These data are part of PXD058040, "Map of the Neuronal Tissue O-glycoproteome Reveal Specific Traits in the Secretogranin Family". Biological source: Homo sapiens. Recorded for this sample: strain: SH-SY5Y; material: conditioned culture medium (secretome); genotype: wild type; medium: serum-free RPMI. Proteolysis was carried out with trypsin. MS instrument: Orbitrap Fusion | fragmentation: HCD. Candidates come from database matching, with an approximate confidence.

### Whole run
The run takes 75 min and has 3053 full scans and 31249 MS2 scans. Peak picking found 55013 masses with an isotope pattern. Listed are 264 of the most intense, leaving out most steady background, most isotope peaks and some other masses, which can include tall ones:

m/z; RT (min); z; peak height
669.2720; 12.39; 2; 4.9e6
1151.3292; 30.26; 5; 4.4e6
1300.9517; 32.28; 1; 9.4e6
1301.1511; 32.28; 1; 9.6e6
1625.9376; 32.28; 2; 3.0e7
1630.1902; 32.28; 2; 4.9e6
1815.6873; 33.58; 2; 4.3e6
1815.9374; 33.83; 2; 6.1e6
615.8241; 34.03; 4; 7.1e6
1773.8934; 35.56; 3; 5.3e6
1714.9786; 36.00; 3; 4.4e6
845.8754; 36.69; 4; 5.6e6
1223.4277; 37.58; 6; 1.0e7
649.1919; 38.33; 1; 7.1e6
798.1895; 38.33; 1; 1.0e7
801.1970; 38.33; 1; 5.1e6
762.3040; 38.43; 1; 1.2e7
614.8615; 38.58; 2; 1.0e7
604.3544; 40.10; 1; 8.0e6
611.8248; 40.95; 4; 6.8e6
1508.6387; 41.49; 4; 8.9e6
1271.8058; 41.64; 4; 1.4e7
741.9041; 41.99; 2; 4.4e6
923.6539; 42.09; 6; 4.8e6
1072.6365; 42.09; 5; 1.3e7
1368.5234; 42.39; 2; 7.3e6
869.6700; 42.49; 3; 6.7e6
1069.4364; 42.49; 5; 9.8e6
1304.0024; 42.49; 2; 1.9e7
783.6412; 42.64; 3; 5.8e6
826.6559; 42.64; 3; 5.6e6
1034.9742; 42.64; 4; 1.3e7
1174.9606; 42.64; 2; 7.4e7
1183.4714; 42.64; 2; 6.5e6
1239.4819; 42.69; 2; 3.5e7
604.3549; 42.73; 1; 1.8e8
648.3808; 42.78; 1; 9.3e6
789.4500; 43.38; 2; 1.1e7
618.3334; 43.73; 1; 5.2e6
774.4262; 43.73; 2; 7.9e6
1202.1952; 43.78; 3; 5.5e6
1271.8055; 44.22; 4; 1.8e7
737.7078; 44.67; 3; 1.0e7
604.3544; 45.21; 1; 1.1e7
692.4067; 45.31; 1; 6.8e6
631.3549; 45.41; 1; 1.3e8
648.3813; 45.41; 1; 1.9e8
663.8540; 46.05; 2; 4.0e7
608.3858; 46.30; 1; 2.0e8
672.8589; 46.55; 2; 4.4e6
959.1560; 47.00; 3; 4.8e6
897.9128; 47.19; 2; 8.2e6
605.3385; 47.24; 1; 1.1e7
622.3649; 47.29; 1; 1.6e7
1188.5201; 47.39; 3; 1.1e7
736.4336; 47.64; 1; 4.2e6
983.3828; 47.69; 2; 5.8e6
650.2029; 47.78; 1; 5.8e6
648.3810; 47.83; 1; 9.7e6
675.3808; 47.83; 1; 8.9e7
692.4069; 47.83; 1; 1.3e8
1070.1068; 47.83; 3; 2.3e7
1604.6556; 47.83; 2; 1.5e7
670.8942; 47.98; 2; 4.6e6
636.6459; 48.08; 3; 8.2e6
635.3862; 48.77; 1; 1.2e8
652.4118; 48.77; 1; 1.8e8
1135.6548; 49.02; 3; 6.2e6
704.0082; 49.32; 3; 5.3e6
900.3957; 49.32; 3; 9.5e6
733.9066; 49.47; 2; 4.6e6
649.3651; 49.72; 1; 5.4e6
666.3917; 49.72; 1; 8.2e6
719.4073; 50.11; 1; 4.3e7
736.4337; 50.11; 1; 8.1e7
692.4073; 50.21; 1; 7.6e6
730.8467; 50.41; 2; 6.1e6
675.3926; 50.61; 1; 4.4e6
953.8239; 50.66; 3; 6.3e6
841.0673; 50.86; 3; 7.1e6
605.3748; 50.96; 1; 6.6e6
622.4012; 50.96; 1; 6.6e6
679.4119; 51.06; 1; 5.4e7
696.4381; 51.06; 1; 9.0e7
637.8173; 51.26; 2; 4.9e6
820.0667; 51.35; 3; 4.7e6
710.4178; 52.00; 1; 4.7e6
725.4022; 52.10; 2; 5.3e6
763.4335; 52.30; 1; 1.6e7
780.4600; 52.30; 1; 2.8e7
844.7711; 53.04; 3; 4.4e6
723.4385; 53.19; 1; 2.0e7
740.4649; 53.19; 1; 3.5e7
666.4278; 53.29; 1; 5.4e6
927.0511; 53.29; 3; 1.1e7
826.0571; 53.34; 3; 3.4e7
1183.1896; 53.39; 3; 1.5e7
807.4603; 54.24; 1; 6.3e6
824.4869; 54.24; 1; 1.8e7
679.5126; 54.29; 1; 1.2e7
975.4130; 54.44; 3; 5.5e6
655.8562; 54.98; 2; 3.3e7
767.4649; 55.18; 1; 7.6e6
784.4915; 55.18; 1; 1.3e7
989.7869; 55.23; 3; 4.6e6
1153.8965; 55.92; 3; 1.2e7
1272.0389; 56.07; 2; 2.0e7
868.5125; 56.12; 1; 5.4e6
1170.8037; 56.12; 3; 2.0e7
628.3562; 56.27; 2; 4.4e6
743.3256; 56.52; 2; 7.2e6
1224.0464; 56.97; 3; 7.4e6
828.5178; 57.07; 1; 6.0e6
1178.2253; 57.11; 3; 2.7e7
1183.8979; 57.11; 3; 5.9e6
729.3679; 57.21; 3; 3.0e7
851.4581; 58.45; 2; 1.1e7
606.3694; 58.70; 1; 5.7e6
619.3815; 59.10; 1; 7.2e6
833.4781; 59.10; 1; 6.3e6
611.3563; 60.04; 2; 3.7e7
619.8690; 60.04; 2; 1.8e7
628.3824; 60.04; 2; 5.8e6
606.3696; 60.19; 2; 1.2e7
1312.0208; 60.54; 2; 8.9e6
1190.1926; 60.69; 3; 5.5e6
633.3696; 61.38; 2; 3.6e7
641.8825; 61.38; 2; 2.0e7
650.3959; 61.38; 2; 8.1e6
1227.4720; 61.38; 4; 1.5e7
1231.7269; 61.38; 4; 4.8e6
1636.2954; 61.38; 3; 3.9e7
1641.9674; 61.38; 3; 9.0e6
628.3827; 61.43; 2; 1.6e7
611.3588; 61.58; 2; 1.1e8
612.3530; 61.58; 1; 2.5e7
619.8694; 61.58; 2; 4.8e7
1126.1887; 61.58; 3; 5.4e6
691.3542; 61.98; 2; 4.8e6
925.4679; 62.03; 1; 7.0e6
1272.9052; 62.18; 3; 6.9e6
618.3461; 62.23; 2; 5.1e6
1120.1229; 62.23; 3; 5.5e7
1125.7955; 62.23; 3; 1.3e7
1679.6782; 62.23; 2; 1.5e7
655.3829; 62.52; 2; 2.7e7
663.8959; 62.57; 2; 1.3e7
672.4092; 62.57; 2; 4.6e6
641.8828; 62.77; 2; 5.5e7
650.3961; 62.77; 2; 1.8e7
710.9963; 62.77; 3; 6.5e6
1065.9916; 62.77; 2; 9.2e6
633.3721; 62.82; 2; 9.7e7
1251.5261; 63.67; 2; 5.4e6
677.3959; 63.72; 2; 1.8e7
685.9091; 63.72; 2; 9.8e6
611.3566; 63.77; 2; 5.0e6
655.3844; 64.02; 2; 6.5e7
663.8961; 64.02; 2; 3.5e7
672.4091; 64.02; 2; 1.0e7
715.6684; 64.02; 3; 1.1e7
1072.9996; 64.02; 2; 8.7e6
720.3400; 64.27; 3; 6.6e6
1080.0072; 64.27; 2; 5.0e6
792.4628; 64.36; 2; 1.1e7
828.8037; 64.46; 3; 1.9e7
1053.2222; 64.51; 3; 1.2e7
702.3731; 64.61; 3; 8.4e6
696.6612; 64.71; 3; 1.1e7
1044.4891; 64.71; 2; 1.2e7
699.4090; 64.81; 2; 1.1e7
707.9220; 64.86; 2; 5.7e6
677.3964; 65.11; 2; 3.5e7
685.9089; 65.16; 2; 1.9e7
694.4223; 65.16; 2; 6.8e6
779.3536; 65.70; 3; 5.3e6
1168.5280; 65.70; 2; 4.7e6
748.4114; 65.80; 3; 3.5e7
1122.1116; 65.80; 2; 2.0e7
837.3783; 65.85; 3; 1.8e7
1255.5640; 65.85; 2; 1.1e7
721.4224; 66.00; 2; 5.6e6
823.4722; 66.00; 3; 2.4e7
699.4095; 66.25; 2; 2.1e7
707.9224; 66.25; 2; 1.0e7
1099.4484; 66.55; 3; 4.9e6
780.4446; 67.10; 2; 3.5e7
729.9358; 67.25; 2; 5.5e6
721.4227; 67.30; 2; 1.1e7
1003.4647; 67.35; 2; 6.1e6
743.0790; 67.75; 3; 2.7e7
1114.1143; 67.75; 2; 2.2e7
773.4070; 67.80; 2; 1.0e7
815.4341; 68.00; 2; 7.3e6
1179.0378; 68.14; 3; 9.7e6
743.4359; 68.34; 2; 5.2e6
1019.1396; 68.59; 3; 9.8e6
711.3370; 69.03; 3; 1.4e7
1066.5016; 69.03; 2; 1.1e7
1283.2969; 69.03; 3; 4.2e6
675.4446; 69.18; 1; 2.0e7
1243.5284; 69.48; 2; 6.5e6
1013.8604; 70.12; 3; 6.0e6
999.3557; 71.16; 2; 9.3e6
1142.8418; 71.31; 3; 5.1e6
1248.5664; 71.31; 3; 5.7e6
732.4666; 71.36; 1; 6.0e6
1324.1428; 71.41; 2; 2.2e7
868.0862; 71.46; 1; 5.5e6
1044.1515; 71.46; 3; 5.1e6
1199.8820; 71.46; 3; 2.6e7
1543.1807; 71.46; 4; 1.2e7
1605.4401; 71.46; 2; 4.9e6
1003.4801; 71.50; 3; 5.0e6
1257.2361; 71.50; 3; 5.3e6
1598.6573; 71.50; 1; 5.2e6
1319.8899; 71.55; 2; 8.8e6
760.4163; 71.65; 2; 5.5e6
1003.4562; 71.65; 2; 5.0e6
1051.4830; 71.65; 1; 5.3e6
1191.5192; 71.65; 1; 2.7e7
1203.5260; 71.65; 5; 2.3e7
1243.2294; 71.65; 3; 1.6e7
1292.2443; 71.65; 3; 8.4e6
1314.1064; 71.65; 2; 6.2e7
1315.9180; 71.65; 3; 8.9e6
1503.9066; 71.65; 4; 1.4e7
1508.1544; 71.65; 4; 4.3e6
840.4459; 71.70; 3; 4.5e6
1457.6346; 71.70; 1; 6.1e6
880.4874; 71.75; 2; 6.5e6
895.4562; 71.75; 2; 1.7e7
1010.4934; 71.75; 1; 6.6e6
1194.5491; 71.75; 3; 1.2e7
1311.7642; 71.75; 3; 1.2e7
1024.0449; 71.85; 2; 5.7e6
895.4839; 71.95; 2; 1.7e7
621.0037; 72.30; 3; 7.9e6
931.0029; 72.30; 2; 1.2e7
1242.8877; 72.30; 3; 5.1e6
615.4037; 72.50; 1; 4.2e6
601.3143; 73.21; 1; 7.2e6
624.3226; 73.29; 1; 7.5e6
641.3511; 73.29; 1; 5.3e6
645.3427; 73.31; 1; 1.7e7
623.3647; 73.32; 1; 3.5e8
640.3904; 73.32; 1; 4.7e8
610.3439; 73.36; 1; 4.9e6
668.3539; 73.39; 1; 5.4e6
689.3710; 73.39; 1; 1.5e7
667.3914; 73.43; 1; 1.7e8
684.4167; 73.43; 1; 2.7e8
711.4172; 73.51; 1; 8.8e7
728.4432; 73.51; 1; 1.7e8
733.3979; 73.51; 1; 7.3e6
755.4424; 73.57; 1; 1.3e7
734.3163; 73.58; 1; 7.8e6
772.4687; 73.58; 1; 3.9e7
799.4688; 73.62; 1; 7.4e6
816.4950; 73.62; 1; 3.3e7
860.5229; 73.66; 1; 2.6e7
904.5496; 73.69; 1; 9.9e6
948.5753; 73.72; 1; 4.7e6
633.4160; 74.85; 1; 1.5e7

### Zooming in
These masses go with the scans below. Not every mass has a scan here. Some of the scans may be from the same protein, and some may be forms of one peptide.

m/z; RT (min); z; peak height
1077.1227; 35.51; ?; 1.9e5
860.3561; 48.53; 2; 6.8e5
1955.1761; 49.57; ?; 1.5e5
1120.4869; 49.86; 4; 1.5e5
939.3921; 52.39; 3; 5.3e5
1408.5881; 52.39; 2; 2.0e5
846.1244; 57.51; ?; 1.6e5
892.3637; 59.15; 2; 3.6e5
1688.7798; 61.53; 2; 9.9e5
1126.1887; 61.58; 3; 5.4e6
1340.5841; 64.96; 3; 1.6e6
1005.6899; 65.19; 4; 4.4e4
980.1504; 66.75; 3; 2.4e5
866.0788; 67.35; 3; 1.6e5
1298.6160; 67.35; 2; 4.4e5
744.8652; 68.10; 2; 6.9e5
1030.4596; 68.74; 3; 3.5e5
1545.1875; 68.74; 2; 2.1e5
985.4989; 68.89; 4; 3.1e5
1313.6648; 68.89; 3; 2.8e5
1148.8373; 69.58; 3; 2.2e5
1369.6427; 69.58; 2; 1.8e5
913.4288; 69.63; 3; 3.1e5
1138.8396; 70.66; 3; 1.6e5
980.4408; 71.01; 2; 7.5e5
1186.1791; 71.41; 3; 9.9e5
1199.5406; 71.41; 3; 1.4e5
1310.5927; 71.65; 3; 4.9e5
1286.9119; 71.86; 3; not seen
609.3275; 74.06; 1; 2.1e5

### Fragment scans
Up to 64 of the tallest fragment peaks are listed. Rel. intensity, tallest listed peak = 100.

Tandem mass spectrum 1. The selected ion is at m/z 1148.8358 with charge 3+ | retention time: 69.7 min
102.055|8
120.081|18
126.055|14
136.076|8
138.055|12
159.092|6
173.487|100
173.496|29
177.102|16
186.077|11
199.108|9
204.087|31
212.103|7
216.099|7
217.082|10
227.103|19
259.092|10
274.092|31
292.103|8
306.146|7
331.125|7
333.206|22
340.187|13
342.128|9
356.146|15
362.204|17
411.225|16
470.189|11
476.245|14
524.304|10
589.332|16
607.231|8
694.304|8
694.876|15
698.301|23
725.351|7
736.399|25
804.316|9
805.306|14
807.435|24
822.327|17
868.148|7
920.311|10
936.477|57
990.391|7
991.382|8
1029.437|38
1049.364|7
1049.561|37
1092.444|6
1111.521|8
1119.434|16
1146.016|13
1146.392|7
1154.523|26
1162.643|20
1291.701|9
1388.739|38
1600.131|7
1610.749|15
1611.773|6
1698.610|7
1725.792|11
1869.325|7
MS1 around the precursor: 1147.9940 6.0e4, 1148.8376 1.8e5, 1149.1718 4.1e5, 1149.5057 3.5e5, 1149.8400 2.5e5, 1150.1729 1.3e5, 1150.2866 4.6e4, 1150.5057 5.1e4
Fragment ions:
| m/z | ion |
|---|---|
| 362.204 | y3 +SQK |
| 476.245 | y4 +N |
| 589.332 | y5 +L |
| 736.399 | y6 +F |
| 807.435 | y7 +A |
| 936.477 | y8 +E |
| 1049.561 | y9 +I |
| 1162.643 | y10 +L |
| 1291.701 | y11 +E |
| 1388.739 | y12 +P |
| 694.876 | y12^2+ |
| 1610.749 | y13 +C(cys) |
| 1725.792 | y14 +D |
| 1154.523 | y19^2+ |
| 306.146 | b3 +GFT |
| 607.231 | b6 +DAD |
| 822.327 | b8 +NT |
| 1146.016 | y19-NH3^2+ |
| 804.316 | b8-H2O |
| 805.306 | b8-NH3 |
| 990.391 | b9-H2O |
| 991.382 | b9-NH3 |
| 1119.434 | b10-H2O |
| 177.102 | a2 |
| 199.108 | int. EP-CO |
| 216.099 | int. NT |
| 217.082 | int. TD |
| 227.103 | int. EP |
| 259.092 | int. EE |
| 331.125 | int. DNT |
| 340.187 | int. PEL |
| 356.146 | int. EPE |
| 470.189 | int. PEEN |
| 698.301 | int. PEENLD |
| 102.055 | Imm-E |
| 120.081 | Imm-F |
| 159.092 | Imm-W |
Candidates: {"GFTDADNTWEPEENLDC(cys)PELIEAFLNSQK": "highly likely"}

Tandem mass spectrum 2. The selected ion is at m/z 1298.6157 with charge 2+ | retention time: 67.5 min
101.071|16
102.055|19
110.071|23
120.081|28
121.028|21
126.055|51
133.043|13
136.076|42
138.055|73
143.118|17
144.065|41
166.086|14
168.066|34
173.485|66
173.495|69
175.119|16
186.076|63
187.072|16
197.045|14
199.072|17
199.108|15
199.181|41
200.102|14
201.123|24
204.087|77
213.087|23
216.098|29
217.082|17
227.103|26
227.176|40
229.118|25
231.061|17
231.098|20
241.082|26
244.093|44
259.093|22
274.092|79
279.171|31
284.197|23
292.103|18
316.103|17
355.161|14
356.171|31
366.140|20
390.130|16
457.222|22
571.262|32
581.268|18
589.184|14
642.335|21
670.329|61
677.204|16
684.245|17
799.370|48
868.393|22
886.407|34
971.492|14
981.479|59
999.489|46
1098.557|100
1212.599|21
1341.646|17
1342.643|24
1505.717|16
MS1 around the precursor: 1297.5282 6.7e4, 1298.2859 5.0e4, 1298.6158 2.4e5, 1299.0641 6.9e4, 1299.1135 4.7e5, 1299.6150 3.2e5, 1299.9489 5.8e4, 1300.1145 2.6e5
Fragment ions:
| m/z | ion |
|---|---|
| 166.086 | y1 +F |
| 279.171 | y2 +L |
| 356.171 | b3 +FAH |
| 457.222 | b4 +T |
| 571.262 | b5 +N |
| 670.329 | b6 +V |
| 799.370 | b7 +E |
| 886.407 | b8 +S |
| 999.489 | b9 +L |
| 1098.557 | b10 +V |
| 1212.599 | b11 +N |
| 1341.646 | b12 +E |
| 868.393 | b8-H2O |
| 981.479 | b9-H2O |
| 642.335 | a6 |
| 971.492 | a9 |
| 244.093 | int. GEG |
| 284.197 | int. GII |
| 102.055 | Imm-E |
| 110.071 | Imm-H |
| 120.081 | Imm-F |
| 136.076 | Imm-Y |
| 1342.643 | b12 iso1 |
Candidates: {"FAHTNVESLVNEYDDNGEGIILF": "almost certain"}

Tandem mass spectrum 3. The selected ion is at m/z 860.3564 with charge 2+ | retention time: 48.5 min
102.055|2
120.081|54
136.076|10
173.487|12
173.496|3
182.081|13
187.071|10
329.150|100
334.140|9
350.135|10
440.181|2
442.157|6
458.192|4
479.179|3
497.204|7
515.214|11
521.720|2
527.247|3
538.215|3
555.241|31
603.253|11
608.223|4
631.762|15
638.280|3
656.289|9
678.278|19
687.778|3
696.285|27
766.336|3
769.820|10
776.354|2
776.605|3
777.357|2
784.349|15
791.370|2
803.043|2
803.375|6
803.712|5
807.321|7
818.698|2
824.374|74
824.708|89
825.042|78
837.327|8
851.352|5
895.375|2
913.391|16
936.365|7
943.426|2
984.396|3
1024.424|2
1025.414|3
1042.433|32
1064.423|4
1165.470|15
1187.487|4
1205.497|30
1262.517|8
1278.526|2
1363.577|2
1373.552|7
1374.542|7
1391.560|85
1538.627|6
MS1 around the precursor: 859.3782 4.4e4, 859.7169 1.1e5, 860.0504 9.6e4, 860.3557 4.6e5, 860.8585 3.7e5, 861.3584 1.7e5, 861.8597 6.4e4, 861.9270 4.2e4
Fragment ions:
| m/z | ion |
|---|---|
| 182.081 | y1 +Y |
| 329.150 | y2 +F |
| 458.192 | y3 +E |
| 515.214 | y4 +G |
| 678.278 | y5 +Y |
| 807.321 | y6 +E |
| 936.365 | y7 +E |
| 1064.423 | y8 +Q |
| 1165.470 | y9 +T |
| 442.157 | b4 |
| 555.241 | b5 +I |
| 656.289 | b6 +T |
| 784.349 | b7 +Q |
| 913.391 | b8 +E |
| 1042.433 | b9 +E |
| 1205.497 | b10 +Y |
| 1262.517 | b11 +G |
| 1391.560 | b12 +E |
| 1538.627 | b13 +F |
| 440.181 | y3-H2O |
| 497.204 | y4-H2O |
| 538.215 | b5-NH3 |
| 638.280 | b6-H2O |
| 766.336 | b7-H2O |
| 895.375 | b8-H2O |
| 1024.424 | b9-H2O |
| 1025.414 | b9-NH3 |
| 1187.487 | b10-H2O |
| 1373.552 | b12-H2O |
| 1374.542 | b12-NH3 |
| 527.247 | a5 |
| 851.352 | parent-H2O^2+ |
| 187.071 | int. GE |
| 334.140 | int. GEF |
| 350.135 | int. EYG |
| 479.179 | int. EEYG |
| 102.055 | Imm-E |
| 120.081 | Imm-F |
| 136.076 | Imm-Y |
Candidates: {"NPDDITQEEYGEFY": "highly likely", "PNDDITQEEYGEFY": "less likely"}
Two adjacent residues could be the other way round.

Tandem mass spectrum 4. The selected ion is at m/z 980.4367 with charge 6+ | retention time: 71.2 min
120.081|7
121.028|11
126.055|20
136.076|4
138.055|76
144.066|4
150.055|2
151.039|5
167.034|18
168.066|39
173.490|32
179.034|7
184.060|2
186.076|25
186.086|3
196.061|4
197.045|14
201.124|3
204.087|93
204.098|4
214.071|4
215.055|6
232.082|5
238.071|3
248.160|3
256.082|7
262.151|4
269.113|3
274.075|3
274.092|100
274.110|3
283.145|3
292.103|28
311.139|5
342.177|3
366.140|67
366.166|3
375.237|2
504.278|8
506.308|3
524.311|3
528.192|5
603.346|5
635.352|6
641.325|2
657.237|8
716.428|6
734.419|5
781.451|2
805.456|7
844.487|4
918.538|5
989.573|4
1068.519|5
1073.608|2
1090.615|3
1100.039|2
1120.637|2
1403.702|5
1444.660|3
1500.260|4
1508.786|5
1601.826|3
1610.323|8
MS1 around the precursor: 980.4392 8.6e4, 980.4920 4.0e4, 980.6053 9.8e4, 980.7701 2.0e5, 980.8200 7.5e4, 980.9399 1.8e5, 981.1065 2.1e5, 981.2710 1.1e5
Fragment ions:
| m/z | ion |
|---|---|
| 262.151 | y2 +SR |
| 375.237 | y3 +I |
| 504.278 | y4 +E |
| 603.346 | y5 +V |
| 716.428 | y6 +L |
| 844.487 | y7 +Q |
| 1120.637 | y9 +YL |
| 506.308 | b5 |
| 635.352 | b6 +E |
| 734.419 | b7 +V |
| 805.456 | b8 +A |
| 918.538 | b9 +L |
| 989.573 | b10 +A |
| 1090.615 | b11 +T |
| 138.055 | ox HexNAc fragment |
| 144.066 | ox HexNAc fragment |
| 168.066 | ox HexNAc-2H2O |
| 186.076 | ox HexNAc-H2O |
| 204.087 | ox HexNAc |
| 274.092 | ox NeuAc-H2O |
| 292.103 | ox NeuAc |
| 366.140 | ox HexHexNAc |
| 528.192 | ox Hex2HexNAc |
| 657.237 | ox HexHexNAcNeuAc |
| 1508.786 | Y0^2+ |
| 1610.323 | Y1^2+ |
| 186.086 | int. NA |
| 201.124 | int. IS |
| 120.081 | Imm-F |
| 136.076 | Imm-Y |
Candidates: {"VVHAVEVALATFNAESN(HexNAc5Hex6NeuAc3)GSYLQLVEISR": "highly likely"}

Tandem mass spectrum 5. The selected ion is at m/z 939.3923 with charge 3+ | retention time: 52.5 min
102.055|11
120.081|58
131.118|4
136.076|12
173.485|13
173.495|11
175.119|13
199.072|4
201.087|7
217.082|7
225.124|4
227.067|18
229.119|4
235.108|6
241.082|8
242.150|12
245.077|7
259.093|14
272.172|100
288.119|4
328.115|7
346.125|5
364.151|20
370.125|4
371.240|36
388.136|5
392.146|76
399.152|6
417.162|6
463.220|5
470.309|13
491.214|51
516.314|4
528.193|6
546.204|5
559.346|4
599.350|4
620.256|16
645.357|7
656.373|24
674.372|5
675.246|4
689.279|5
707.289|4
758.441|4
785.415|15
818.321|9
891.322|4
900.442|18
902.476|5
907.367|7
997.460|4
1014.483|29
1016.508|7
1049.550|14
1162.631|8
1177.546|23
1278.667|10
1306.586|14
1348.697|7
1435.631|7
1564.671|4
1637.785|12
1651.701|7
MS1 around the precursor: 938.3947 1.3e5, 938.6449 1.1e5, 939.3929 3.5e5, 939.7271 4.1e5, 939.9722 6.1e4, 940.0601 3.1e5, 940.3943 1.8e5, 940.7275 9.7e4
Fragment ions:
| m/z | ion |
|---|---|
| 175.119 | y1 +R |
| 272.172 | y2 +P |
| 371.240 | y3 +V |
| 470.309 | y4 +V |
| 599.350 | y5 +E |
| 656.373 | y6 +G |
| 785.415 | y7 +E |
| 900.442 | y8 +D |
| 1014.483 | y9 +N |
| 1177.546 | y10 +Y |
| 1306.586 | y11 +E |
| 1435.631 | y12 +E |
| 1564.671 | y13 +E |
| 1651.701 | y14 +S |
| 245.077 | b2 +(ac)-SD |
| 392.146 | b3 +F |
| 491.214 | b4 +V |
| 620.256 | b5 +E |
| 707.289 | b6 +S |
| 907.367 | b8 +EA |
| 997.460 | y9-NH3 |
| 227.067 | b2-H2O |
| 689.279 | b6-H2O |
| 818.321 | b7-H2O |
| 102.055 | a1 |
| 217.082 | a2 |
| 364.151 | a3 |
| 463.220 | a4 |
| 201.087 | int. EA |
| 229.119 | int. VE |
| 241.082 | int. EE-H2O |
| 259.093 | int. EE |
| 288.119 | int. SEA |
| 328.115 | int. ESE-H2O |
| 346.125 | int. ESE |
| 370.125 | int. EEE-H2O |
| 388.136 | int. EEE |
| 417.162 | int. ESEA |
| 120.081 | Imm-F |
| 136.076 | Imm-Y |
Candidates: {"(ac)-SDFVESEAEESEEEYNDEGEVVPR": "almost certain"}

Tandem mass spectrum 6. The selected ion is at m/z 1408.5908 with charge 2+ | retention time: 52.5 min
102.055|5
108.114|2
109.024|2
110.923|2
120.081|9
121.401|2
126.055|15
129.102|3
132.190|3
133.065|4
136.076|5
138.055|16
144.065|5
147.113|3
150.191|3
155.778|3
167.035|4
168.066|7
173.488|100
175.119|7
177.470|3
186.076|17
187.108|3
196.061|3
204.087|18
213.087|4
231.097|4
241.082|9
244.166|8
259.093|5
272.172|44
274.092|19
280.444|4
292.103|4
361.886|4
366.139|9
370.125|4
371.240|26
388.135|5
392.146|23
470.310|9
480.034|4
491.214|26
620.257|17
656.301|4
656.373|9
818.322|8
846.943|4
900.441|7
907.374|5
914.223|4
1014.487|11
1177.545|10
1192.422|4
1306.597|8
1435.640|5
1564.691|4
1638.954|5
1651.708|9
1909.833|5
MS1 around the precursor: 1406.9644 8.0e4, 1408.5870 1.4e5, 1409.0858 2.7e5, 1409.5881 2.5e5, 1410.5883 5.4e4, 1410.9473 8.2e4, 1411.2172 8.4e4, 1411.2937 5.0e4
Same neutral mass as scan 5, in a different charge state and at about the same time. The peaks in common include scan 5's y6, y8, y9, y10, y11, y12, y13 and y14.
Fragment ions:
| m/z | ion |
|---|---|
| 175.119 | y1 +R |
| 272.172 | y2 +P |
| 371.240 | y3 +V |
| 470.310 | y4 +V |
| 656.373 | y6 +GE |
| 900.441 | y8 +DE |
| 1014.487 | y9 +N |
| 1177.545 | y10 +Y |
| 1306.597 | y11 +E |
| 1435.640 | y12 +E |
| 1564.691 | y13 +E |
| 1651.708 | y14 +S |
| 392.146 | b3 +(ac)-SDF |
| 491.214 | b4 +V |
| 620.257 | b5 +E |
| 907.374 | b8 +SEA |
| 818.322 | b7-H2O |
| 102.055 | a1 |
| 231.097 | int. EE-CO |
| 241.082 | int. EE-H2O |
| 259.093 | int. EE |
| 370.125 | int. EEE-H2O |
| 388.135 | int. EEE |
| 120.081 | Imm-F |
| 136.076 | Imm-Y |
Candidates: {"(ac)-SDFVESEAEESEEEYNDEGEVVPR": "highly likely"}

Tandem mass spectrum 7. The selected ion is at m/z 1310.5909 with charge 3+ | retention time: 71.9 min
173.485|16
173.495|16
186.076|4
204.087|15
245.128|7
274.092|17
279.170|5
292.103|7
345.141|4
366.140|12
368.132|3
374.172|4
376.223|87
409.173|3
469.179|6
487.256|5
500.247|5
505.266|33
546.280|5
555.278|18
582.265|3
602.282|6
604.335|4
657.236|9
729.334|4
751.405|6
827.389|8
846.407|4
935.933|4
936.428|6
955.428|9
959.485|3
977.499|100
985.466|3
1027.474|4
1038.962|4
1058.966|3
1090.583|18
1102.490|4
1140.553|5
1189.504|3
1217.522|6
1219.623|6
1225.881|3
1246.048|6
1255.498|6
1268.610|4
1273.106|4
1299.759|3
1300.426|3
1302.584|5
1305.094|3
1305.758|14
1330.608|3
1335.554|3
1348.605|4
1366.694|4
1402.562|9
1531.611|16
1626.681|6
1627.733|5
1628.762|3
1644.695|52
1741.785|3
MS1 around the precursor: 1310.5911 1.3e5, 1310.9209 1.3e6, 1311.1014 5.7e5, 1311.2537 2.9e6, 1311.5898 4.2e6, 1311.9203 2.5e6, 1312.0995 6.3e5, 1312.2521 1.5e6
Fragment ions:
| m/z | ion |
|---|---|
| 368.132 | y3 +M(ox)MA |
| 469.179 | y4 +T |
| 582.265 | y5 +L |
| 729.334 | y6 +F |
| 955.428 | y8 +PE |
| 1102.490 | y9 +F |
| 1217.522 | y10 +D |
| 1330.608 | y11 +I |
| 500.247 | b5 |
| 827.389 | b8 +PTE |
| 1027.474 | b10 +AE |
| 1140.553 | b11 +L |
| 1268.610 | b12 +Q |
Candidates: {"SLGQNPTEAELQDMINEVDADGNGTIDFPEFLTM(ox)MA": "about even", "SLGQNPTEAELQDMINEVDADGNGTIDFPEFLTMM(ox)A": "less likely"}
The peaks do not settle the modification site.

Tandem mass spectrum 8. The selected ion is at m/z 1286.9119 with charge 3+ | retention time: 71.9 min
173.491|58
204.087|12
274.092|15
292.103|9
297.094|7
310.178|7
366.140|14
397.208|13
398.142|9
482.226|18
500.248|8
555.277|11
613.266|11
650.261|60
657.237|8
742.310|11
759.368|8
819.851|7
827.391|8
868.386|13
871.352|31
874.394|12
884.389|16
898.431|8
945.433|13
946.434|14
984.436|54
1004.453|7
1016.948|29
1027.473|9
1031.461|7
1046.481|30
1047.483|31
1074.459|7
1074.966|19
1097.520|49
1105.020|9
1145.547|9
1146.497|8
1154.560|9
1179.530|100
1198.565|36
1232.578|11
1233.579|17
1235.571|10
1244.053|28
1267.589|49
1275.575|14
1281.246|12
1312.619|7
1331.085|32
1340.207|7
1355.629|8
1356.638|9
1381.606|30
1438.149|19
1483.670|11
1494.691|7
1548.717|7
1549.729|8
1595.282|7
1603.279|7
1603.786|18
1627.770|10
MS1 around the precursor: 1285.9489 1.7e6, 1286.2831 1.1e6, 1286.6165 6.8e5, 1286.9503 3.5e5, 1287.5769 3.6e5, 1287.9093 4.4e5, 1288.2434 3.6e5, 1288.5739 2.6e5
Fragment ions:
| m/z | ion |
|---|---|
| 297.094 | y2 +M(ox)M |
| 398.142 | y3 +T |
| 884.389 | y7 |
| 1031.461 | y8 +F |
| 1146.497 | y9 +D |
| 500.248 | b5 |
| 827.391 | b8 +PTE |
| 898.431 | b9 +A |
| 1027.473 | b10 +E |
| 1627.770 | b15 |
| 1281.246 | parent-NH3^3+ |
Candidates: {"SLGQNPTEAELQDMINEVDADGNGTIDFPEFLTM(ox)M": "more likely than not", "SLGQNPTEAELQDMINEVDADGNGTIDFPEFLTMM(ox)": "less likely"}
The peaks do not settle the modification site.

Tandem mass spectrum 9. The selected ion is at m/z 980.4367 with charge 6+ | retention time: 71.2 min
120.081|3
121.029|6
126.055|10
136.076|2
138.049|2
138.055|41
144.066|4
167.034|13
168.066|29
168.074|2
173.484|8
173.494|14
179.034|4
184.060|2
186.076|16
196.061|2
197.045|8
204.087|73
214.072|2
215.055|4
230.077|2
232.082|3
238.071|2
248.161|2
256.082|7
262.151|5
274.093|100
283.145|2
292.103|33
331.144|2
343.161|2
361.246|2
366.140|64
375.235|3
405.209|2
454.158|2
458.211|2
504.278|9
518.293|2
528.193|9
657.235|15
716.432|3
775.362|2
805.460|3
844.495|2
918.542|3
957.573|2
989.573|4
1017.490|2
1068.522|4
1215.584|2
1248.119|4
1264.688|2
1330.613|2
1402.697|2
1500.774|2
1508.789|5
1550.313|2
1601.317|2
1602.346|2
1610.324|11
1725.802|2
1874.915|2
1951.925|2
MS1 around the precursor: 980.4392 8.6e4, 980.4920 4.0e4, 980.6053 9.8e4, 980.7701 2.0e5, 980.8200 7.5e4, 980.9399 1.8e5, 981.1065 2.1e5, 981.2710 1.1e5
Fragment ions:
| m/z | ion |
|---|---|
| 262.151 | y2 +SR |
| 375.235 | y3 +I |
| 504.278 | y4 +E |
| 716.432 | y6 +LV |
| 844.495 | y7 +Q |
| 957.573 | y8 +L |
| 1264.688 | y11 +GSY |
| 805.460 | b8 |
| 918.542 | b9 +L |
| 989.573 | b10 +A |
| 138.055 | ox HexNAc fragment |
| 144.066 | ox HexNAc fragment |
| 168.066 | ox HexNAc-2H2O |
| 186.076 | ox HexNAc-H2O |
| 204.087 | ox HexNAc |
| 274.093 | ox NeuAc-H2O |
| 292.103 | ox NeuAc |
| 366.140 | ox HexHexNAc |
| 528.193 | ox Hex2HexNAc |
| 657.235 | ox HexHexNAcNeuAc |
| 1508.789 | Y0^2+ |
| 1610.324 | Y1^2+ |
| 120.081 | Imm-F |
| 136.076 | Imm-Y |
Candidates: {"VVHAVEVALATFNAESN(HexNAc5Hex6NeuAc3)GSYLQLVEISR": "highly likely"}

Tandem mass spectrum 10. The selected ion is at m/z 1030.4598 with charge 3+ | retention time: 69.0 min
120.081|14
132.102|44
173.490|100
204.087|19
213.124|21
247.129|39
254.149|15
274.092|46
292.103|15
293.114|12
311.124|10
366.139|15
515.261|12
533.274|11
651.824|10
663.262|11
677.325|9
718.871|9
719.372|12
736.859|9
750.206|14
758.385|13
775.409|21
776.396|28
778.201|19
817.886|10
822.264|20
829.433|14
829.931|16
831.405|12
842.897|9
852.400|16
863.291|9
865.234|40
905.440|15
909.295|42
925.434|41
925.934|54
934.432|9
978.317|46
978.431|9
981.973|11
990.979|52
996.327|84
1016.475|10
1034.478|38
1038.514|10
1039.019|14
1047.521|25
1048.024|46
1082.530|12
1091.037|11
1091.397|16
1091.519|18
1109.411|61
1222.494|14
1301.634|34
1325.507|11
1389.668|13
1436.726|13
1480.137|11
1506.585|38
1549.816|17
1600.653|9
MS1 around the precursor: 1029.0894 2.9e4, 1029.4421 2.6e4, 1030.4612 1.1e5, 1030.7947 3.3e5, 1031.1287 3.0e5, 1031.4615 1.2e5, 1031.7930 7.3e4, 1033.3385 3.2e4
Fragment ions:
| m/z | ion |
|---|---|
| 132.102 | y1 +I |
| 247.129 | y2 +D |
| 822.264 | y7 |
| 909.295 | y8 +S |
| 996.327 | y9 +S |
| 1109.411 | y10 +L |
| 1222.494 | y11 +I |
| 1600.653 | y15 |
| 533.274 | b6 |
| 677.325 | b8 +GS |
| 776.396 | b9 +V |
| 905.440 | b10 +E |
| 1034.478 | b11 +E |
| 1301.634 | b14 +GPL |
| 978.317 | y9-H2O |
| 1091.397 | y10-H2O |
| 254.149 | b3-H2O |
| 515.261 | b6-H2O |
| 758.385 | b9-H2O |
| 1016.475 | b11-H2O |
| 120.081 | Imm-F |
Candidates: {"GTLGGFGSVEEGPLSTGSSFILSSDDDDDDI": "almost certain"}

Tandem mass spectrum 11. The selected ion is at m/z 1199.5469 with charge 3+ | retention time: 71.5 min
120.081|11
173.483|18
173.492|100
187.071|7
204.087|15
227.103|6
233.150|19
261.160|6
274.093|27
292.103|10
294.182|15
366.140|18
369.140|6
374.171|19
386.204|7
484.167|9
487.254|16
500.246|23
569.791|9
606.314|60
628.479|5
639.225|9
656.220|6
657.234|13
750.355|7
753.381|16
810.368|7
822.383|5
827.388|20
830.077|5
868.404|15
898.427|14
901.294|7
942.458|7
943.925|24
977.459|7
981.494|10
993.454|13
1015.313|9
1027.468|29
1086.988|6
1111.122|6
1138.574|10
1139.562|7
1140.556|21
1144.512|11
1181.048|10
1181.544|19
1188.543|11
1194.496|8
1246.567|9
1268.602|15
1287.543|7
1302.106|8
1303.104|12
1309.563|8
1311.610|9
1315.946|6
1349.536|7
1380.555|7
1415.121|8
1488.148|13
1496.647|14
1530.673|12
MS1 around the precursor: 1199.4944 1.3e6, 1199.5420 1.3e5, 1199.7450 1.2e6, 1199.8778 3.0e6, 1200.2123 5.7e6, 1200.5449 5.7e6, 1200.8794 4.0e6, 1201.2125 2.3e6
Fragment ions:
| m/z | ion |
|---|---|
| 233.150 | y2 +LT |
| 606.314 | y5 +PEF |
| 753.381 | y6 +F |
| 868.404 | y7 +D |
| 981.494 | y8 +I |
| 1139.562 | y10 +GT |
| 386.204 | b4 |
| 500.246 | b5 +N |
| 827.388 | b8 +PTE |
| 898.427 | b9 +A |
| 1027.468 | b10 +E |
| 1140.556 | b11 +L |
| 1268.602 | b12 +Q |
| 1530.673 | b14 +DM(ox) |
| 810.368 | b8-NH3 |
| 374.171 | int. FPE |
| 487.254 | int. PEFL |
| 120.081 | Imm-F |
Candidates: {"SLGQNPTEAELQDM(ox)INEVDADGNGTIDFPEFLT": "highly likely"}

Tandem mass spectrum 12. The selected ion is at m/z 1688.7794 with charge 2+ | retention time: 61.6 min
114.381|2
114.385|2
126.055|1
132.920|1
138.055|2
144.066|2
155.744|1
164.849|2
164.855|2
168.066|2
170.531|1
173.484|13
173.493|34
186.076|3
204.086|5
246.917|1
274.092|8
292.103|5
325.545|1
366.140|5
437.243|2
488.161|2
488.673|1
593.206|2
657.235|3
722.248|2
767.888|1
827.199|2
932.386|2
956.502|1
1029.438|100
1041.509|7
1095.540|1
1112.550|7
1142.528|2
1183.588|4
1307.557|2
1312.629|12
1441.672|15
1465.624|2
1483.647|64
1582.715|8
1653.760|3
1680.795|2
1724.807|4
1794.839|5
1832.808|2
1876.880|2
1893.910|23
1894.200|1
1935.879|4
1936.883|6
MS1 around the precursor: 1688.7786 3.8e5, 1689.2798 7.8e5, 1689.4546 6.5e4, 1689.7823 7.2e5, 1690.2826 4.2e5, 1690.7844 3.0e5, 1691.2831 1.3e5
Fragment ions:
| m/z | ion |
|---|---|
| 593.206 | y6 |
| 722.248 | y7 +E |
| 932.386 | y9 +PL |
| 1029.438 | y10 +P |
| 1142.528 | y11 +I |
| 1483.647 | y14 +PDE |
| 1582.715 | y15 +V |
| 1653.760 | y16 +A |
| 1935.879 | y19 +PNA |
| 1041.509 | b10 |
| 1112.550 | b11 +A |
| 1183.588 | b12 +A |
| 1312.629 | b13 +E |
| 1441.672 | b14 +E |
| 1794.839 | b18 |
| 1893.910 | b19 +V |
| 1465.624 | y14-H2O |
| 1876.880 | b19-NH3 |
| 437.243 | int. EIPP |
| 1936.883 | y19 iso1 |
Candidates: {"LGLGIDEDEVAAEEPNAAVPDEIPPLEGDEDAS": "highly likely"}

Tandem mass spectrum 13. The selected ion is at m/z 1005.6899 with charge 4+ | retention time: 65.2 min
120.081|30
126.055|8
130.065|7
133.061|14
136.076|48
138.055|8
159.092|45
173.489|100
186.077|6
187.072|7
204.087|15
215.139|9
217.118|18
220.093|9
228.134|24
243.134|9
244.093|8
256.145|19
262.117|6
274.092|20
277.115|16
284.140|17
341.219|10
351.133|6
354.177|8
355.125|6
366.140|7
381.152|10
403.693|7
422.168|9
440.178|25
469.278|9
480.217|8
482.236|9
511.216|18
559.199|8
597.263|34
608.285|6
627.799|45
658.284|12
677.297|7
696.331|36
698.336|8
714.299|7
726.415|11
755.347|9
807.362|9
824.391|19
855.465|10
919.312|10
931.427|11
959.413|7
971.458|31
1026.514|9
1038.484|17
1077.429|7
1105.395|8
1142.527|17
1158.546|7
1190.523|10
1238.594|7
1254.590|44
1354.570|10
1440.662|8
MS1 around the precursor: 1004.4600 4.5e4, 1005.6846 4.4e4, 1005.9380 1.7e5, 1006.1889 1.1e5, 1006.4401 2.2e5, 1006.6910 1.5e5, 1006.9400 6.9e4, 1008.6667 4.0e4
Fragment ions:
| m/z | ion |
|---|---|
| 217.118 | y2 +PT |
| 354.177 | y3 +H |
| 482.236 | y5 +AG |
| 597.263 | y6 +D |
| 696.331 | y7 +V |
| 824.391 | y8 +Q |
| 971.458 | y9 +F |
| 1254.590 | y11 +PW |
| 627.799 | y11^2+ |
| 1440.662 | y13 +AD |
| 228.134 | b2 +LN |
| 341.219 | b3 +I |
| 469.278 | b4 +Q |
| 726.415 | b7 +SGL |
| 855.465 | b8 +E |
| 1142.527 | b11 +DGD |
| 807.362 | y8-NH3 |
| 403.693 | y8-H2O^2+ |
| 1238.594 | b12-NH3 |
| 187.072 | int. DA |
| 215.139 | int. LE-CO |
| 243.134 | int. LE |
| 244.093 | int. QD |
| 256.145 | int. PW-CO |
| 284.140 | int. PW |
| 381.152 | int. DAGH |
| 120.081 | Imm-F |
| 136.076 | Imm-Y |
| 159.092 | Imm-W |
Candidates: {"LNIQSGLEDGDLYDGAWC(cam)AEEQDADPWFQVDAGHPT": "highly likely"}

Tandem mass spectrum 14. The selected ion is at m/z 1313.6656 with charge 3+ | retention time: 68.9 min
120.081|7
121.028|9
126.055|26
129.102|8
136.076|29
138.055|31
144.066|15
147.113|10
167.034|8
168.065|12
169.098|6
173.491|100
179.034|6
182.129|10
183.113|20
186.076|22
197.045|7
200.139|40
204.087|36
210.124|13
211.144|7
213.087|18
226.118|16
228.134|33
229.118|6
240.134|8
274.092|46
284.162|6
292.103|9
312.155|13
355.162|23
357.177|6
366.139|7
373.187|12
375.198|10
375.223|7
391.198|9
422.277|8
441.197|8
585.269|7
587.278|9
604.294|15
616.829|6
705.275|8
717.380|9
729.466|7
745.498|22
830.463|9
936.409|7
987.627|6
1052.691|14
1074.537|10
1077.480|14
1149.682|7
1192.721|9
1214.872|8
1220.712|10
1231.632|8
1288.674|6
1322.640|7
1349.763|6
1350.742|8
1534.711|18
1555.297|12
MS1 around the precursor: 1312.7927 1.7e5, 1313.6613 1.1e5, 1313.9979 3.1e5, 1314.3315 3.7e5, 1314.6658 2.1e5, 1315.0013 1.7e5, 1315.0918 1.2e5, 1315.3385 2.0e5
Fragment ions:
| m/z | ion |
|---|---|
| 147.113 | y1 +K |
| 375.223 | y3 +VE |
| 604.294 | y5 +ND |
| 717.380 | y6 +I |
| 830.463 | y7 +I |
| 1074.537 | y9 +ED |
| 1322.640 | y11 +TF |
| 228.134 | b2 +QV |
| 391.198 | b3 +Y |
| 129.102 | y1-H2O |
| 210.124 | b2-H2O |
| 373.187 | b3-H2O |
| 585.269 | b5-H2O |
| 200.139 | a2 |
| 240.134 | int. PAA |
| 312.155 | int. PDV |
| 355.162 | int. PQE |
| 441.197 | int. PDVE |
| 705.275 | int. PDTFED |
| 120.081 | Imm-F |
| 136.076 | Imm-Y |
Candidates: {"QVYPDVEPGYLRPLIPAAAPQEPDTFEDIINDVEK": "highly likely"}

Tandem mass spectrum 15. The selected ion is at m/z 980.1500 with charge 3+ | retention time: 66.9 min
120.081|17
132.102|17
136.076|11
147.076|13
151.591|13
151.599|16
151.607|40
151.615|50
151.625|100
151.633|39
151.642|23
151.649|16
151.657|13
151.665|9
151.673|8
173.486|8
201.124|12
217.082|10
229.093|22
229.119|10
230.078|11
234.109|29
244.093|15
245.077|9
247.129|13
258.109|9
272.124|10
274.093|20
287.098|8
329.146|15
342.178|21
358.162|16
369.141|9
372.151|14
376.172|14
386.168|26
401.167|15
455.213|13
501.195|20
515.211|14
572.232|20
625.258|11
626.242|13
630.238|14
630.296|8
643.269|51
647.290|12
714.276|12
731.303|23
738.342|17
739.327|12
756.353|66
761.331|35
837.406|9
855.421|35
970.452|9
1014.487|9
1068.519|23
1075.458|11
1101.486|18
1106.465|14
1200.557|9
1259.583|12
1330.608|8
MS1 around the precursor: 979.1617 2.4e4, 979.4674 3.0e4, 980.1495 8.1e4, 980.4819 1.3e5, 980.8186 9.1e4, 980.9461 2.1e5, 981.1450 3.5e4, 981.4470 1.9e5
Fragment ions:
| m/z | ion |
|---|---|
| 1068.519 | y10 |
| 1330.608 | y12 +DF |
| 229.093 | b2 +NN |
| 342.178 | b3 +I |
| 120.081 | Imm-F |
| 136.076 | Imm-Y |
Candidates: {"NNIILNNLDLEDINDFGDDGSLYITK": "about even"}

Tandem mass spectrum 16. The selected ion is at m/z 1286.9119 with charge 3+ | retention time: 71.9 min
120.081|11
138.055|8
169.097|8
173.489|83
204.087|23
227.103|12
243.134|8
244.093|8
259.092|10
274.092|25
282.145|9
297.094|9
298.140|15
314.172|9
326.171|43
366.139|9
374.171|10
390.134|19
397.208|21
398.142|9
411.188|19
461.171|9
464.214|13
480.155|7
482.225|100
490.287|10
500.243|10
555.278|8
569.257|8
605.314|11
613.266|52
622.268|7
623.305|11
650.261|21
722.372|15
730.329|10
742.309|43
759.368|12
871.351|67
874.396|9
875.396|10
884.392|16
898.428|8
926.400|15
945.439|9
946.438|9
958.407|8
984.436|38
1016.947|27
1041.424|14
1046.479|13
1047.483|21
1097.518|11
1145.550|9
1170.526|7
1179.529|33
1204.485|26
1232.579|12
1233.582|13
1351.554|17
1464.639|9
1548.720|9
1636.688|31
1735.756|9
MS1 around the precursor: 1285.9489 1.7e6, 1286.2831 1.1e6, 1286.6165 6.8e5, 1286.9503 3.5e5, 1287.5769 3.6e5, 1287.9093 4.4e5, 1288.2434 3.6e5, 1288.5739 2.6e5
Fragment ions:
| m/z | ion |
|---|---|
| 297.094 | y2 +M(ox)M |
| 398.142 | y3 +T |
| 884.392 | y7 |
| 500.243 | b5 |
| 898.428 | b9 |
| 120.081 | Imm-F |
Candidates: {"SLGQNPTEAELQDMINEVDADGNGTIDFPEFLTM(ox)M": "about even"}

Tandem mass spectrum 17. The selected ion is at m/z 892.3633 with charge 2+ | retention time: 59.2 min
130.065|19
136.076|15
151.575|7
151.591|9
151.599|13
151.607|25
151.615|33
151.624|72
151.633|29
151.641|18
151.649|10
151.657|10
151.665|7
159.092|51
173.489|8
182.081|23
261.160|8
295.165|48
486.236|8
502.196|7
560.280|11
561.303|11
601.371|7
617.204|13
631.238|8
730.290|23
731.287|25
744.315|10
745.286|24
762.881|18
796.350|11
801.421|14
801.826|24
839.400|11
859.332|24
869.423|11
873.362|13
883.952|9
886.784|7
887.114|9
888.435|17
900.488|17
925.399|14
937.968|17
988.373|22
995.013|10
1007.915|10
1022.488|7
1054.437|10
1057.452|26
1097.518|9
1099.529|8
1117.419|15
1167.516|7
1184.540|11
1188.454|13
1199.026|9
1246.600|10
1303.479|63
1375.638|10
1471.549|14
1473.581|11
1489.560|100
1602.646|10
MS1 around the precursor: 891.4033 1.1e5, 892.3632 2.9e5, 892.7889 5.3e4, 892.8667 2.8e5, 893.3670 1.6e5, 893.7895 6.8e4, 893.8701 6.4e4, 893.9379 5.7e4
Fragment ions:
| m/z | ion |
|---|---|
| 182.081 | y1 +Y |
| 295.165 | y2 +I |
| 796.350 | y6 |
| 925.399 | y7 +E |
| 1054.437 | y8 +E |
| 1167.516 | y9 +L |
| 617.204 | b6 |
| 730.290 | b7 +L |
| 859.332 | b8 +E |
| 988.373 | b9 +E |
| 1117.419 | b10 +E |
| 1188.454 | b11 +A |
| 1303.479 | b12 +D |
| 1489.560 | b13 +W |
| 1602.646 | b14 +I |
| 1471.549 | b13-H2O |
| 486.236 | int. ADWI |
| 502.196 | int. EADW |
| 136.076 | Imm-Y |
| 159.092 | Imm-W |
Candidates: {"GAEDDELEEEADWIY": "almost certain"}

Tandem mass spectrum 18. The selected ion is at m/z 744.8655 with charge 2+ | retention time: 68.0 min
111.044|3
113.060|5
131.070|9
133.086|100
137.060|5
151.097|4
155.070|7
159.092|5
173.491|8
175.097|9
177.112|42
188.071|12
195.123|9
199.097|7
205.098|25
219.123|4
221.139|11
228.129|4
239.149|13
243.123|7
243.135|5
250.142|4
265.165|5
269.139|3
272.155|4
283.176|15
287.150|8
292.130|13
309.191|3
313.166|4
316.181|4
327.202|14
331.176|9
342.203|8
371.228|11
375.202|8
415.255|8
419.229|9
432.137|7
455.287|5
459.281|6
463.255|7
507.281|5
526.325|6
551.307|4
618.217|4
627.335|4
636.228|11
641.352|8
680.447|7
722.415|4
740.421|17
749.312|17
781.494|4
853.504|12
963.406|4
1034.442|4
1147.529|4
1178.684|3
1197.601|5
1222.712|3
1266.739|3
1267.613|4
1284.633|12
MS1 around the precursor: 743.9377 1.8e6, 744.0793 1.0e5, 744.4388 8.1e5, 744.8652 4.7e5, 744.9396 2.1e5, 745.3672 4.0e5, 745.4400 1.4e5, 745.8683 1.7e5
Fragment ions:
| m/z | ion |
|---|---|
| 205.098 | y1 +W |
| 292.130 | y2 +S |
| 636.228 | y5 +DND |
| 749.312 | y6 +I |
| 963.406 | y8 +DV |
| 1034.442 | y9 +A |
| 1147.529 | y10 +L |
| 243.135 | b2 +EI |
| 342.203 | b3 +V |
| 455.287 | b4 +L |
| 526.325 | b5 +A |
| 641.352 | b6 +D |
| 740.421 | b7 +V |
| 853.504 | b8 +I |
| 1197.601 | b11 +DND |
| 1284.633 | b12 +S |
| 618.217 | y5-H2O |
| 722.415 | b7-H2O |
| 1267.613 | b12-NH3 |
| 432.137 | int. DNDS |
| 159.092 | Imm-W |
Candidates: {"EIVLADVIDNDSW": "almost certain"}

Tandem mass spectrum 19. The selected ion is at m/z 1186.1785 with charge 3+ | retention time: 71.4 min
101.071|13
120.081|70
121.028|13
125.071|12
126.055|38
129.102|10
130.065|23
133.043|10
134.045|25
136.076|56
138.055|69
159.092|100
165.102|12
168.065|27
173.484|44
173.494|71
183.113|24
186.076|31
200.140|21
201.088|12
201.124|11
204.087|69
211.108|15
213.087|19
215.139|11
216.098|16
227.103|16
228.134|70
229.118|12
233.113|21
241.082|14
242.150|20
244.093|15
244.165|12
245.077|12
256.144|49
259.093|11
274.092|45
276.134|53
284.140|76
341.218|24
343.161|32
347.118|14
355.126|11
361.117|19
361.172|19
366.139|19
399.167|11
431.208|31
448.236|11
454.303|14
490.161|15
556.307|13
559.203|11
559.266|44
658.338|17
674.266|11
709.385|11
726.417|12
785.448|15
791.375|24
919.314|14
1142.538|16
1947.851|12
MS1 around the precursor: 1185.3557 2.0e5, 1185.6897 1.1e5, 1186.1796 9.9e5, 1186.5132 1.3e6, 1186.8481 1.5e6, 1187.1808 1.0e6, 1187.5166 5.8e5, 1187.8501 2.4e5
Against scan 13, the neutral mass is about 463.22 Da lighter. Recurring here: that scan's b2, b3, b7 and b11. Moved by the same mass: scan 13's y6 to 134.045 (y1 here), y7 to 233.113 (y2 here), y8 to 361.172 (y3 here), y11 to 791.375 (y6 here).
Fragment ions:
| m/z | ion |
|---|---|
| 134.045 | y1 +D |
| 233.113 | y2 +V |
| 361.172 | y3 +Q |
| 791.375 | y6 +PWF |
| 228.134 | b2 +LN |
| 341.218 | b3 +I |
| 556.307 | b5 +QS |
| 726.417 | b7 +GL |
| 1142.538 | b11 |
| 343.161 | y3-H2O |
| 211.108 | b2-NH3 |
| 709.385 | b7-NH3 |
| 200.140 | a2 |
| 244.093 | int. DGA |
| 361.117 | int. C(cam)AE |
| 399.167 | int. DPW |
| 431.208 | int. PWF |
| 490.161 | int. C(cam)AEE |
| 559.266 | int. PWFQ |
| 658.338 | int. PWFQV |
| 101.071 | Imm-Q |
| 120.081 | Imm-F |
| 133.043 | Imm-C(cam) |
| 136.076 | Imm-Y |
| 159.092 | Imm-W |
Candidates: {"LNIQSGLEDGDLYDGAWC(cam)AEEQDADPWFQVD": "highly likely"}

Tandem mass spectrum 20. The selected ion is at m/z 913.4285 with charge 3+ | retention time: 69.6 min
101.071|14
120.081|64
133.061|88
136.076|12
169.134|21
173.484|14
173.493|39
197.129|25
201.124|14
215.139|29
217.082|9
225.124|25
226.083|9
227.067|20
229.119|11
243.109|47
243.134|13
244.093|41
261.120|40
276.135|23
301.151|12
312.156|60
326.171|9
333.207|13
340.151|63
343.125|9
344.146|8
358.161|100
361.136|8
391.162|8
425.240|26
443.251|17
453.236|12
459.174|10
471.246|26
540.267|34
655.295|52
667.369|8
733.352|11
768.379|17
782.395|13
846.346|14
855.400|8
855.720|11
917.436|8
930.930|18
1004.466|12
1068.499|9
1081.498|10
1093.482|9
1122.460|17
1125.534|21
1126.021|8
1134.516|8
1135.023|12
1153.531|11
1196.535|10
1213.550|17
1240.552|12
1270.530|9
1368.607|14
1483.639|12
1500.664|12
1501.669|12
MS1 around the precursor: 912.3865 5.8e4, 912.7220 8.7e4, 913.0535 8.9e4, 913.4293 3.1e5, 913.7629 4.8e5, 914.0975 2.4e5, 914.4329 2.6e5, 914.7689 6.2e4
Fragment ions:
| m/z | ion |
|---|---|
| 133.061 | y1 +N |
| 261.120 | y2 +Q |
| 733.352 | y6 |
| 1213.550 | y10 |
| 1500.664 | y13 +SEA |
| 1134.516 | y20^2+ |
| 243.134 | b2 +EL |
| 358.161 | b3 +D |
| 471.246 | b4 +L |
| 667.369 | b6 +PV |
| 782.395 | b7 +D |
| 1125.534 | b10 +LDD |
| 243.109 | y2-H2O |
| 244.093 | y2-NH3 |
| 391.162 | y3-NH3 |
| 1081.498 | y9-NH3 |
| 1483.639 | y13-NH3 |
| 225.124 | b2-H2O |
| 340.151 | b3-H2O |
| 453.236 | b4-H2O |
| 215.139 | a2 |
| 443.251 | a4 |
| 169.134 | int. PV-CO |
| 197.129 | int. PV |
| 201.124 | int. IS |
| 217.082 | int. SE |
| 229.119 | int. LD |
| 276.135 | int. FQ |
| 312.156 | int. PVD |
| 326.171 | int. DLP |
| 344.146 | int. DLD |
| 425.240 | int. DLPV |
| 459.174 | int. DLDD |
| 540.267 | int. PVDLD |
| 655.295 | int. PVDLDD |
| 101.071 | Imm-Q |
| 120.081 | Imm-F |
| 1135.023 | y20^2+ iso1 |
| 1501.669 | y13 iso1 |
Candidates: {"ELDLPVDLDDISEADLDHPDLFQN": "highly likely"}

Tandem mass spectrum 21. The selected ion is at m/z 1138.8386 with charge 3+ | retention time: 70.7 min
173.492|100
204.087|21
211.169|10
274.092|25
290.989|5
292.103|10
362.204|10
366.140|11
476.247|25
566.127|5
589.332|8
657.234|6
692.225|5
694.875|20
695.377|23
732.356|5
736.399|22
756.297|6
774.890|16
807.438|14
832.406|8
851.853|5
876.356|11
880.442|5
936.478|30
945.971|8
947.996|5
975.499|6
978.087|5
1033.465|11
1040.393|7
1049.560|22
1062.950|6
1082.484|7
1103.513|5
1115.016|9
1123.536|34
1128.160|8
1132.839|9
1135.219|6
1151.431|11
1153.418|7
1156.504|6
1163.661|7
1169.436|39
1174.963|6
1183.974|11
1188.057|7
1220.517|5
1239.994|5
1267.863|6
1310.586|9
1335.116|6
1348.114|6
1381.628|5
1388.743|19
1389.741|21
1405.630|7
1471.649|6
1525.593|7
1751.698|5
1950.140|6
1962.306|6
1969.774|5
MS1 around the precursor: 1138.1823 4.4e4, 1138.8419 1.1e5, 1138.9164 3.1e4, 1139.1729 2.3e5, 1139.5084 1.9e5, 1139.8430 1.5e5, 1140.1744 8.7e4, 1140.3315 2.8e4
Fragment ions:
| m/z | ion |
|---|---|
| 362.204 | y3 +SQK |
| 476.247 | y4 +N |
| 589.332 | y5 +L |
| 736.399 | y6 +F |
| 807.438 | y7 +A |
| 936.478 | y8 +E |
| 1049.560 | y9 +I |
| 1388.743 | y12 +PEL |
| 694.875 | y12^2+ |
| 774.890 | y13^2+ +C(cam) |
| 832.406 | y14^2+ +D |
| 945.971 | y16^2+ +NL |
| 1123.536 | y19^2+ +PEE |
| 1188.057 | y20^2+ +E |
| 1040.393 | b9 |
| 1169.436 | b10 +E |
| 1751.698 | b15 |
| 1115.016 | y19-NH3^2+ |
| 1151.431 | b10-H2O |
| 1132.839 | parent-H2O^3+ |
| 695.377 | y12^2+ iso1 |
| 1389.741 | y12 iso1 |
Candidates: {"GFTDADNTW(diox)EPEENLDC(cam)PELIEAFLNSQK": "less likely"}

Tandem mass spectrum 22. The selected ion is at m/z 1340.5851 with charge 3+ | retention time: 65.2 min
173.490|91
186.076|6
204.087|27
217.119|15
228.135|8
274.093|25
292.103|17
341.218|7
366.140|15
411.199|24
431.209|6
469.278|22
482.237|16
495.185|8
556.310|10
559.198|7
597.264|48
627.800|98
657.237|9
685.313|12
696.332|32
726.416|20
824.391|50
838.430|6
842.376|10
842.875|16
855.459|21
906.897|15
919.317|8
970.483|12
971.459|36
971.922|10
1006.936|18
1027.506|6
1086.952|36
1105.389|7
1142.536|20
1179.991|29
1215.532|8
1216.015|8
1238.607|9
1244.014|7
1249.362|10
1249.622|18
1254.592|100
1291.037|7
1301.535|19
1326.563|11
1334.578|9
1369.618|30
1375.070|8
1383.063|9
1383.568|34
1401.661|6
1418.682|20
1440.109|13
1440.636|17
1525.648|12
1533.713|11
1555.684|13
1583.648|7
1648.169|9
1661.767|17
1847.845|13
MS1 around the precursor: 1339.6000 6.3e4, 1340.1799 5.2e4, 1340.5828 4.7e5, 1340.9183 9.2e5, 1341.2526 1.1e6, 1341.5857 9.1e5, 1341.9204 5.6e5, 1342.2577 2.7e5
The same neutral mass as scan 13, in a different charge state and at about the same time. The peaks in common include scan 13's y2, y5, y6, y7, y8, y9, y11 and y11^2+.
Fragment ions:
| m/z | ion |
|---|---|
| 217.119 | y2 +PT |
| 411.199 | y4 +GH |
| 482.237 | y5 +A |
| 597.264 | y6 +D |
| 696.332 | y7 +V |
| 824.391 | y8 +Q |
| 971.459 | y9 +F |
| 1254.592 | y11 +PW |
| 627.800 | y11^2+ |
| 1369.618 | y12 +D |
| 685.313 | y12^2+ |
| 1555.684 | y14 +DA |
| 842.376 | y15^2+ +Q |
| 906.897 | y16^2+ +E |
| 1006.936 | y18^2+ +AE |
| 1086.952 | y19^2+ +C(cam) |
| 1179.991 | y20^2+ +W |
| 1244.014 | y22^2+ +GA |
| 1301.535 | y23^2+ +D |
| 1383.063 | y24^2+ +Y |
| 228.135 | b2 +LN |
| 341.218 | b3 +I |
| 469.278 | b4 +Q |
| 556.310 | b5 +S |
| 726.416 | b7 +GL |
| 855.459 | b8 +E |
| 970.483 | b9 +D |
| 1027.506 | b10 +G |
| 1142.536 | b11 +D |
| 1418.682 | b13 +LY |
| 1533.713 | b14 +D |
| 1661.767 | b16 +GA |
| 1847.845 | b17 +W |
| 838.430 | b8-NH3 |
| 1401.661 | b13-NH3 |
| 1334.578 | parent-H2O^3+ |
| 431.209 | int. PWF |
| 842.875 | y15^2+ iso1 |
Candidates: {"LNIQSGLEDGDLYDGAWC(cam)AEEQDADPWFQVDAGHPT": "almost certain"}

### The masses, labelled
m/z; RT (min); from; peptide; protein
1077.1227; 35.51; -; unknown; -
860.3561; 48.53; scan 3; NPDDITQEEYGEFY; HSP90AB1
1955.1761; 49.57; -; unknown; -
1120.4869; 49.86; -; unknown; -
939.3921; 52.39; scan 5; (ac)-SDFVESEAEESEEEYNDEGEVVPR; SUPT6H
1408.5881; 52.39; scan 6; (ac)-SDFVESEAEESEEEYNDEGEVVPR; SUPT6H
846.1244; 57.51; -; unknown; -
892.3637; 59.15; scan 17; GAEDDELEEEADWIY; SUPT6H
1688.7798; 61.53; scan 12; LGLGIDEDEVAAEEPNAAVPDEIPPLEGDEDAS; HSP90AB1
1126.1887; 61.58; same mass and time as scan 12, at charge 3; LGLGIDEDEVAAEEPNAAVPDEIPPLEGDEDAS; HSP90AB1
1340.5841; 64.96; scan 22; LNIQSGLEDGDLYDGAWC(cam)AEEQDADPWFQVDAGHPT; CPXM1
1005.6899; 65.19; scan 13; LNIQSGLEDGDLYDGAWC(cam)AEEQDADPWFQVDAGHPT; CPXM1
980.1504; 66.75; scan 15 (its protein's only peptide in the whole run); NNIILNNLDLEDINDFGDDGSLYITK (uncertain); FSTL5, if the peptide is right (rests on one peptide)
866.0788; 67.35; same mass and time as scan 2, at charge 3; FAHTNVESLVNEYDDNGEGIILF; PDIA3
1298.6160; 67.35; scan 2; FAHTNVESLVNEYDDNGEGIILF; PDIA3
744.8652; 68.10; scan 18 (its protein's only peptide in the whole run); EIVLADVIDNDSW; PAICS (rests on one peptide)
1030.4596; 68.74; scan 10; GTLGGFGSVEEGPLSTGSSFILSSDDDDDDI; HTATSF1
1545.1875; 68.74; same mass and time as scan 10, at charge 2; GTLGGFGSVEEGPLSTGSSFILSSDDDDDDI; HTATSF1
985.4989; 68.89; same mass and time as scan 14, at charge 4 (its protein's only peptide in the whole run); QVYPDVEPGYLRPLIPAAAPQEPDTFEDIINDVEK; DDC (rests on one peptide)
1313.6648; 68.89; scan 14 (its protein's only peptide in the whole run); QVYPDVEPGYLRPLIPAAAPQEPDTFEDIINDVEK; DDC (rests on one peptide)
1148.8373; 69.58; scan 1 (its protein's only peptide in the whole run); GFTDADNTWEPEENLDC(cys)PELIEAFLNSQK; CBX3 (rests on one peptide)
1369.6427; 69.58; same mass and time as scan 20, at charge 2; ELDLPVDLDDISEADLDHPDLFQN; SCG2
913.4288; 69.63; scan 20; ELDLPVDLDDISEADLDHPDLFQN; SCG2
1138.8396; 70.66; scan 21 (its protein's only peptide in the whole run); GFTDADNTW(diox)EPEENLDC(cam)PELIEAFLNSQK (only a guess); CBX3, if the peptide is right (rests on one peptide)
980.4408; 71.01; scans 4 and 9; VVHAVEVALATFNAESN(HexNAc5Hex6NeuAc3)GSYLQLVEISR; AHSG of Bos taurus, a contaminant
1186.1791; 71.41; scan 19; LNIQSGLEDGDLYDGAWC(cam)AEEQDADPWFQVD; CPXM1
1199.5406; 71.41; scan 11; SLGQNPTEAELQDM(ox)INEVDADGNGTIDFPEFLT; CALM1
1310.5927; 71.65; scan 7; SLGQNPTEAELQDMINEVDADGNGTIDFPEFLTM(ox)MA (site uncertain); CALM1
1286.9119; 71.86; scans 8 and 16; SLGQNPTEAELQDMINEVDADGNGTIDFPEFLTM(ox)M (site uncertain); CALM1
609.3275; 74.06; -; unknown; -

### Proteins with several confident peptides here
- Scans 3 and 12: 2 peptides of Heat shock protein HSP 90-beta (HSP90AB1, P08238). These scans cover residues 292-305 and 686-718 of its 724 residues.
- Scans 5, 6 and 17: 2 peptides of Transcription elongation factor SPT6 (SUPT6H, Q7KZ85). These scans cover residues 2-25 and 307-321 of its 1726 residues.
- Scans 7, 8 and 11: 3 peptides of Calmodulin-1 (CALM1, P0DP23). These scans cover residues 39-74 of its 149 residues. Scan 16 may belong here too.
- Scans 13, 19 and 22: 2 peptides of Probable carboxypeptidase X1 (CPXM1, Q96SM3). These scans cover residues 147-182 of its 734 residues.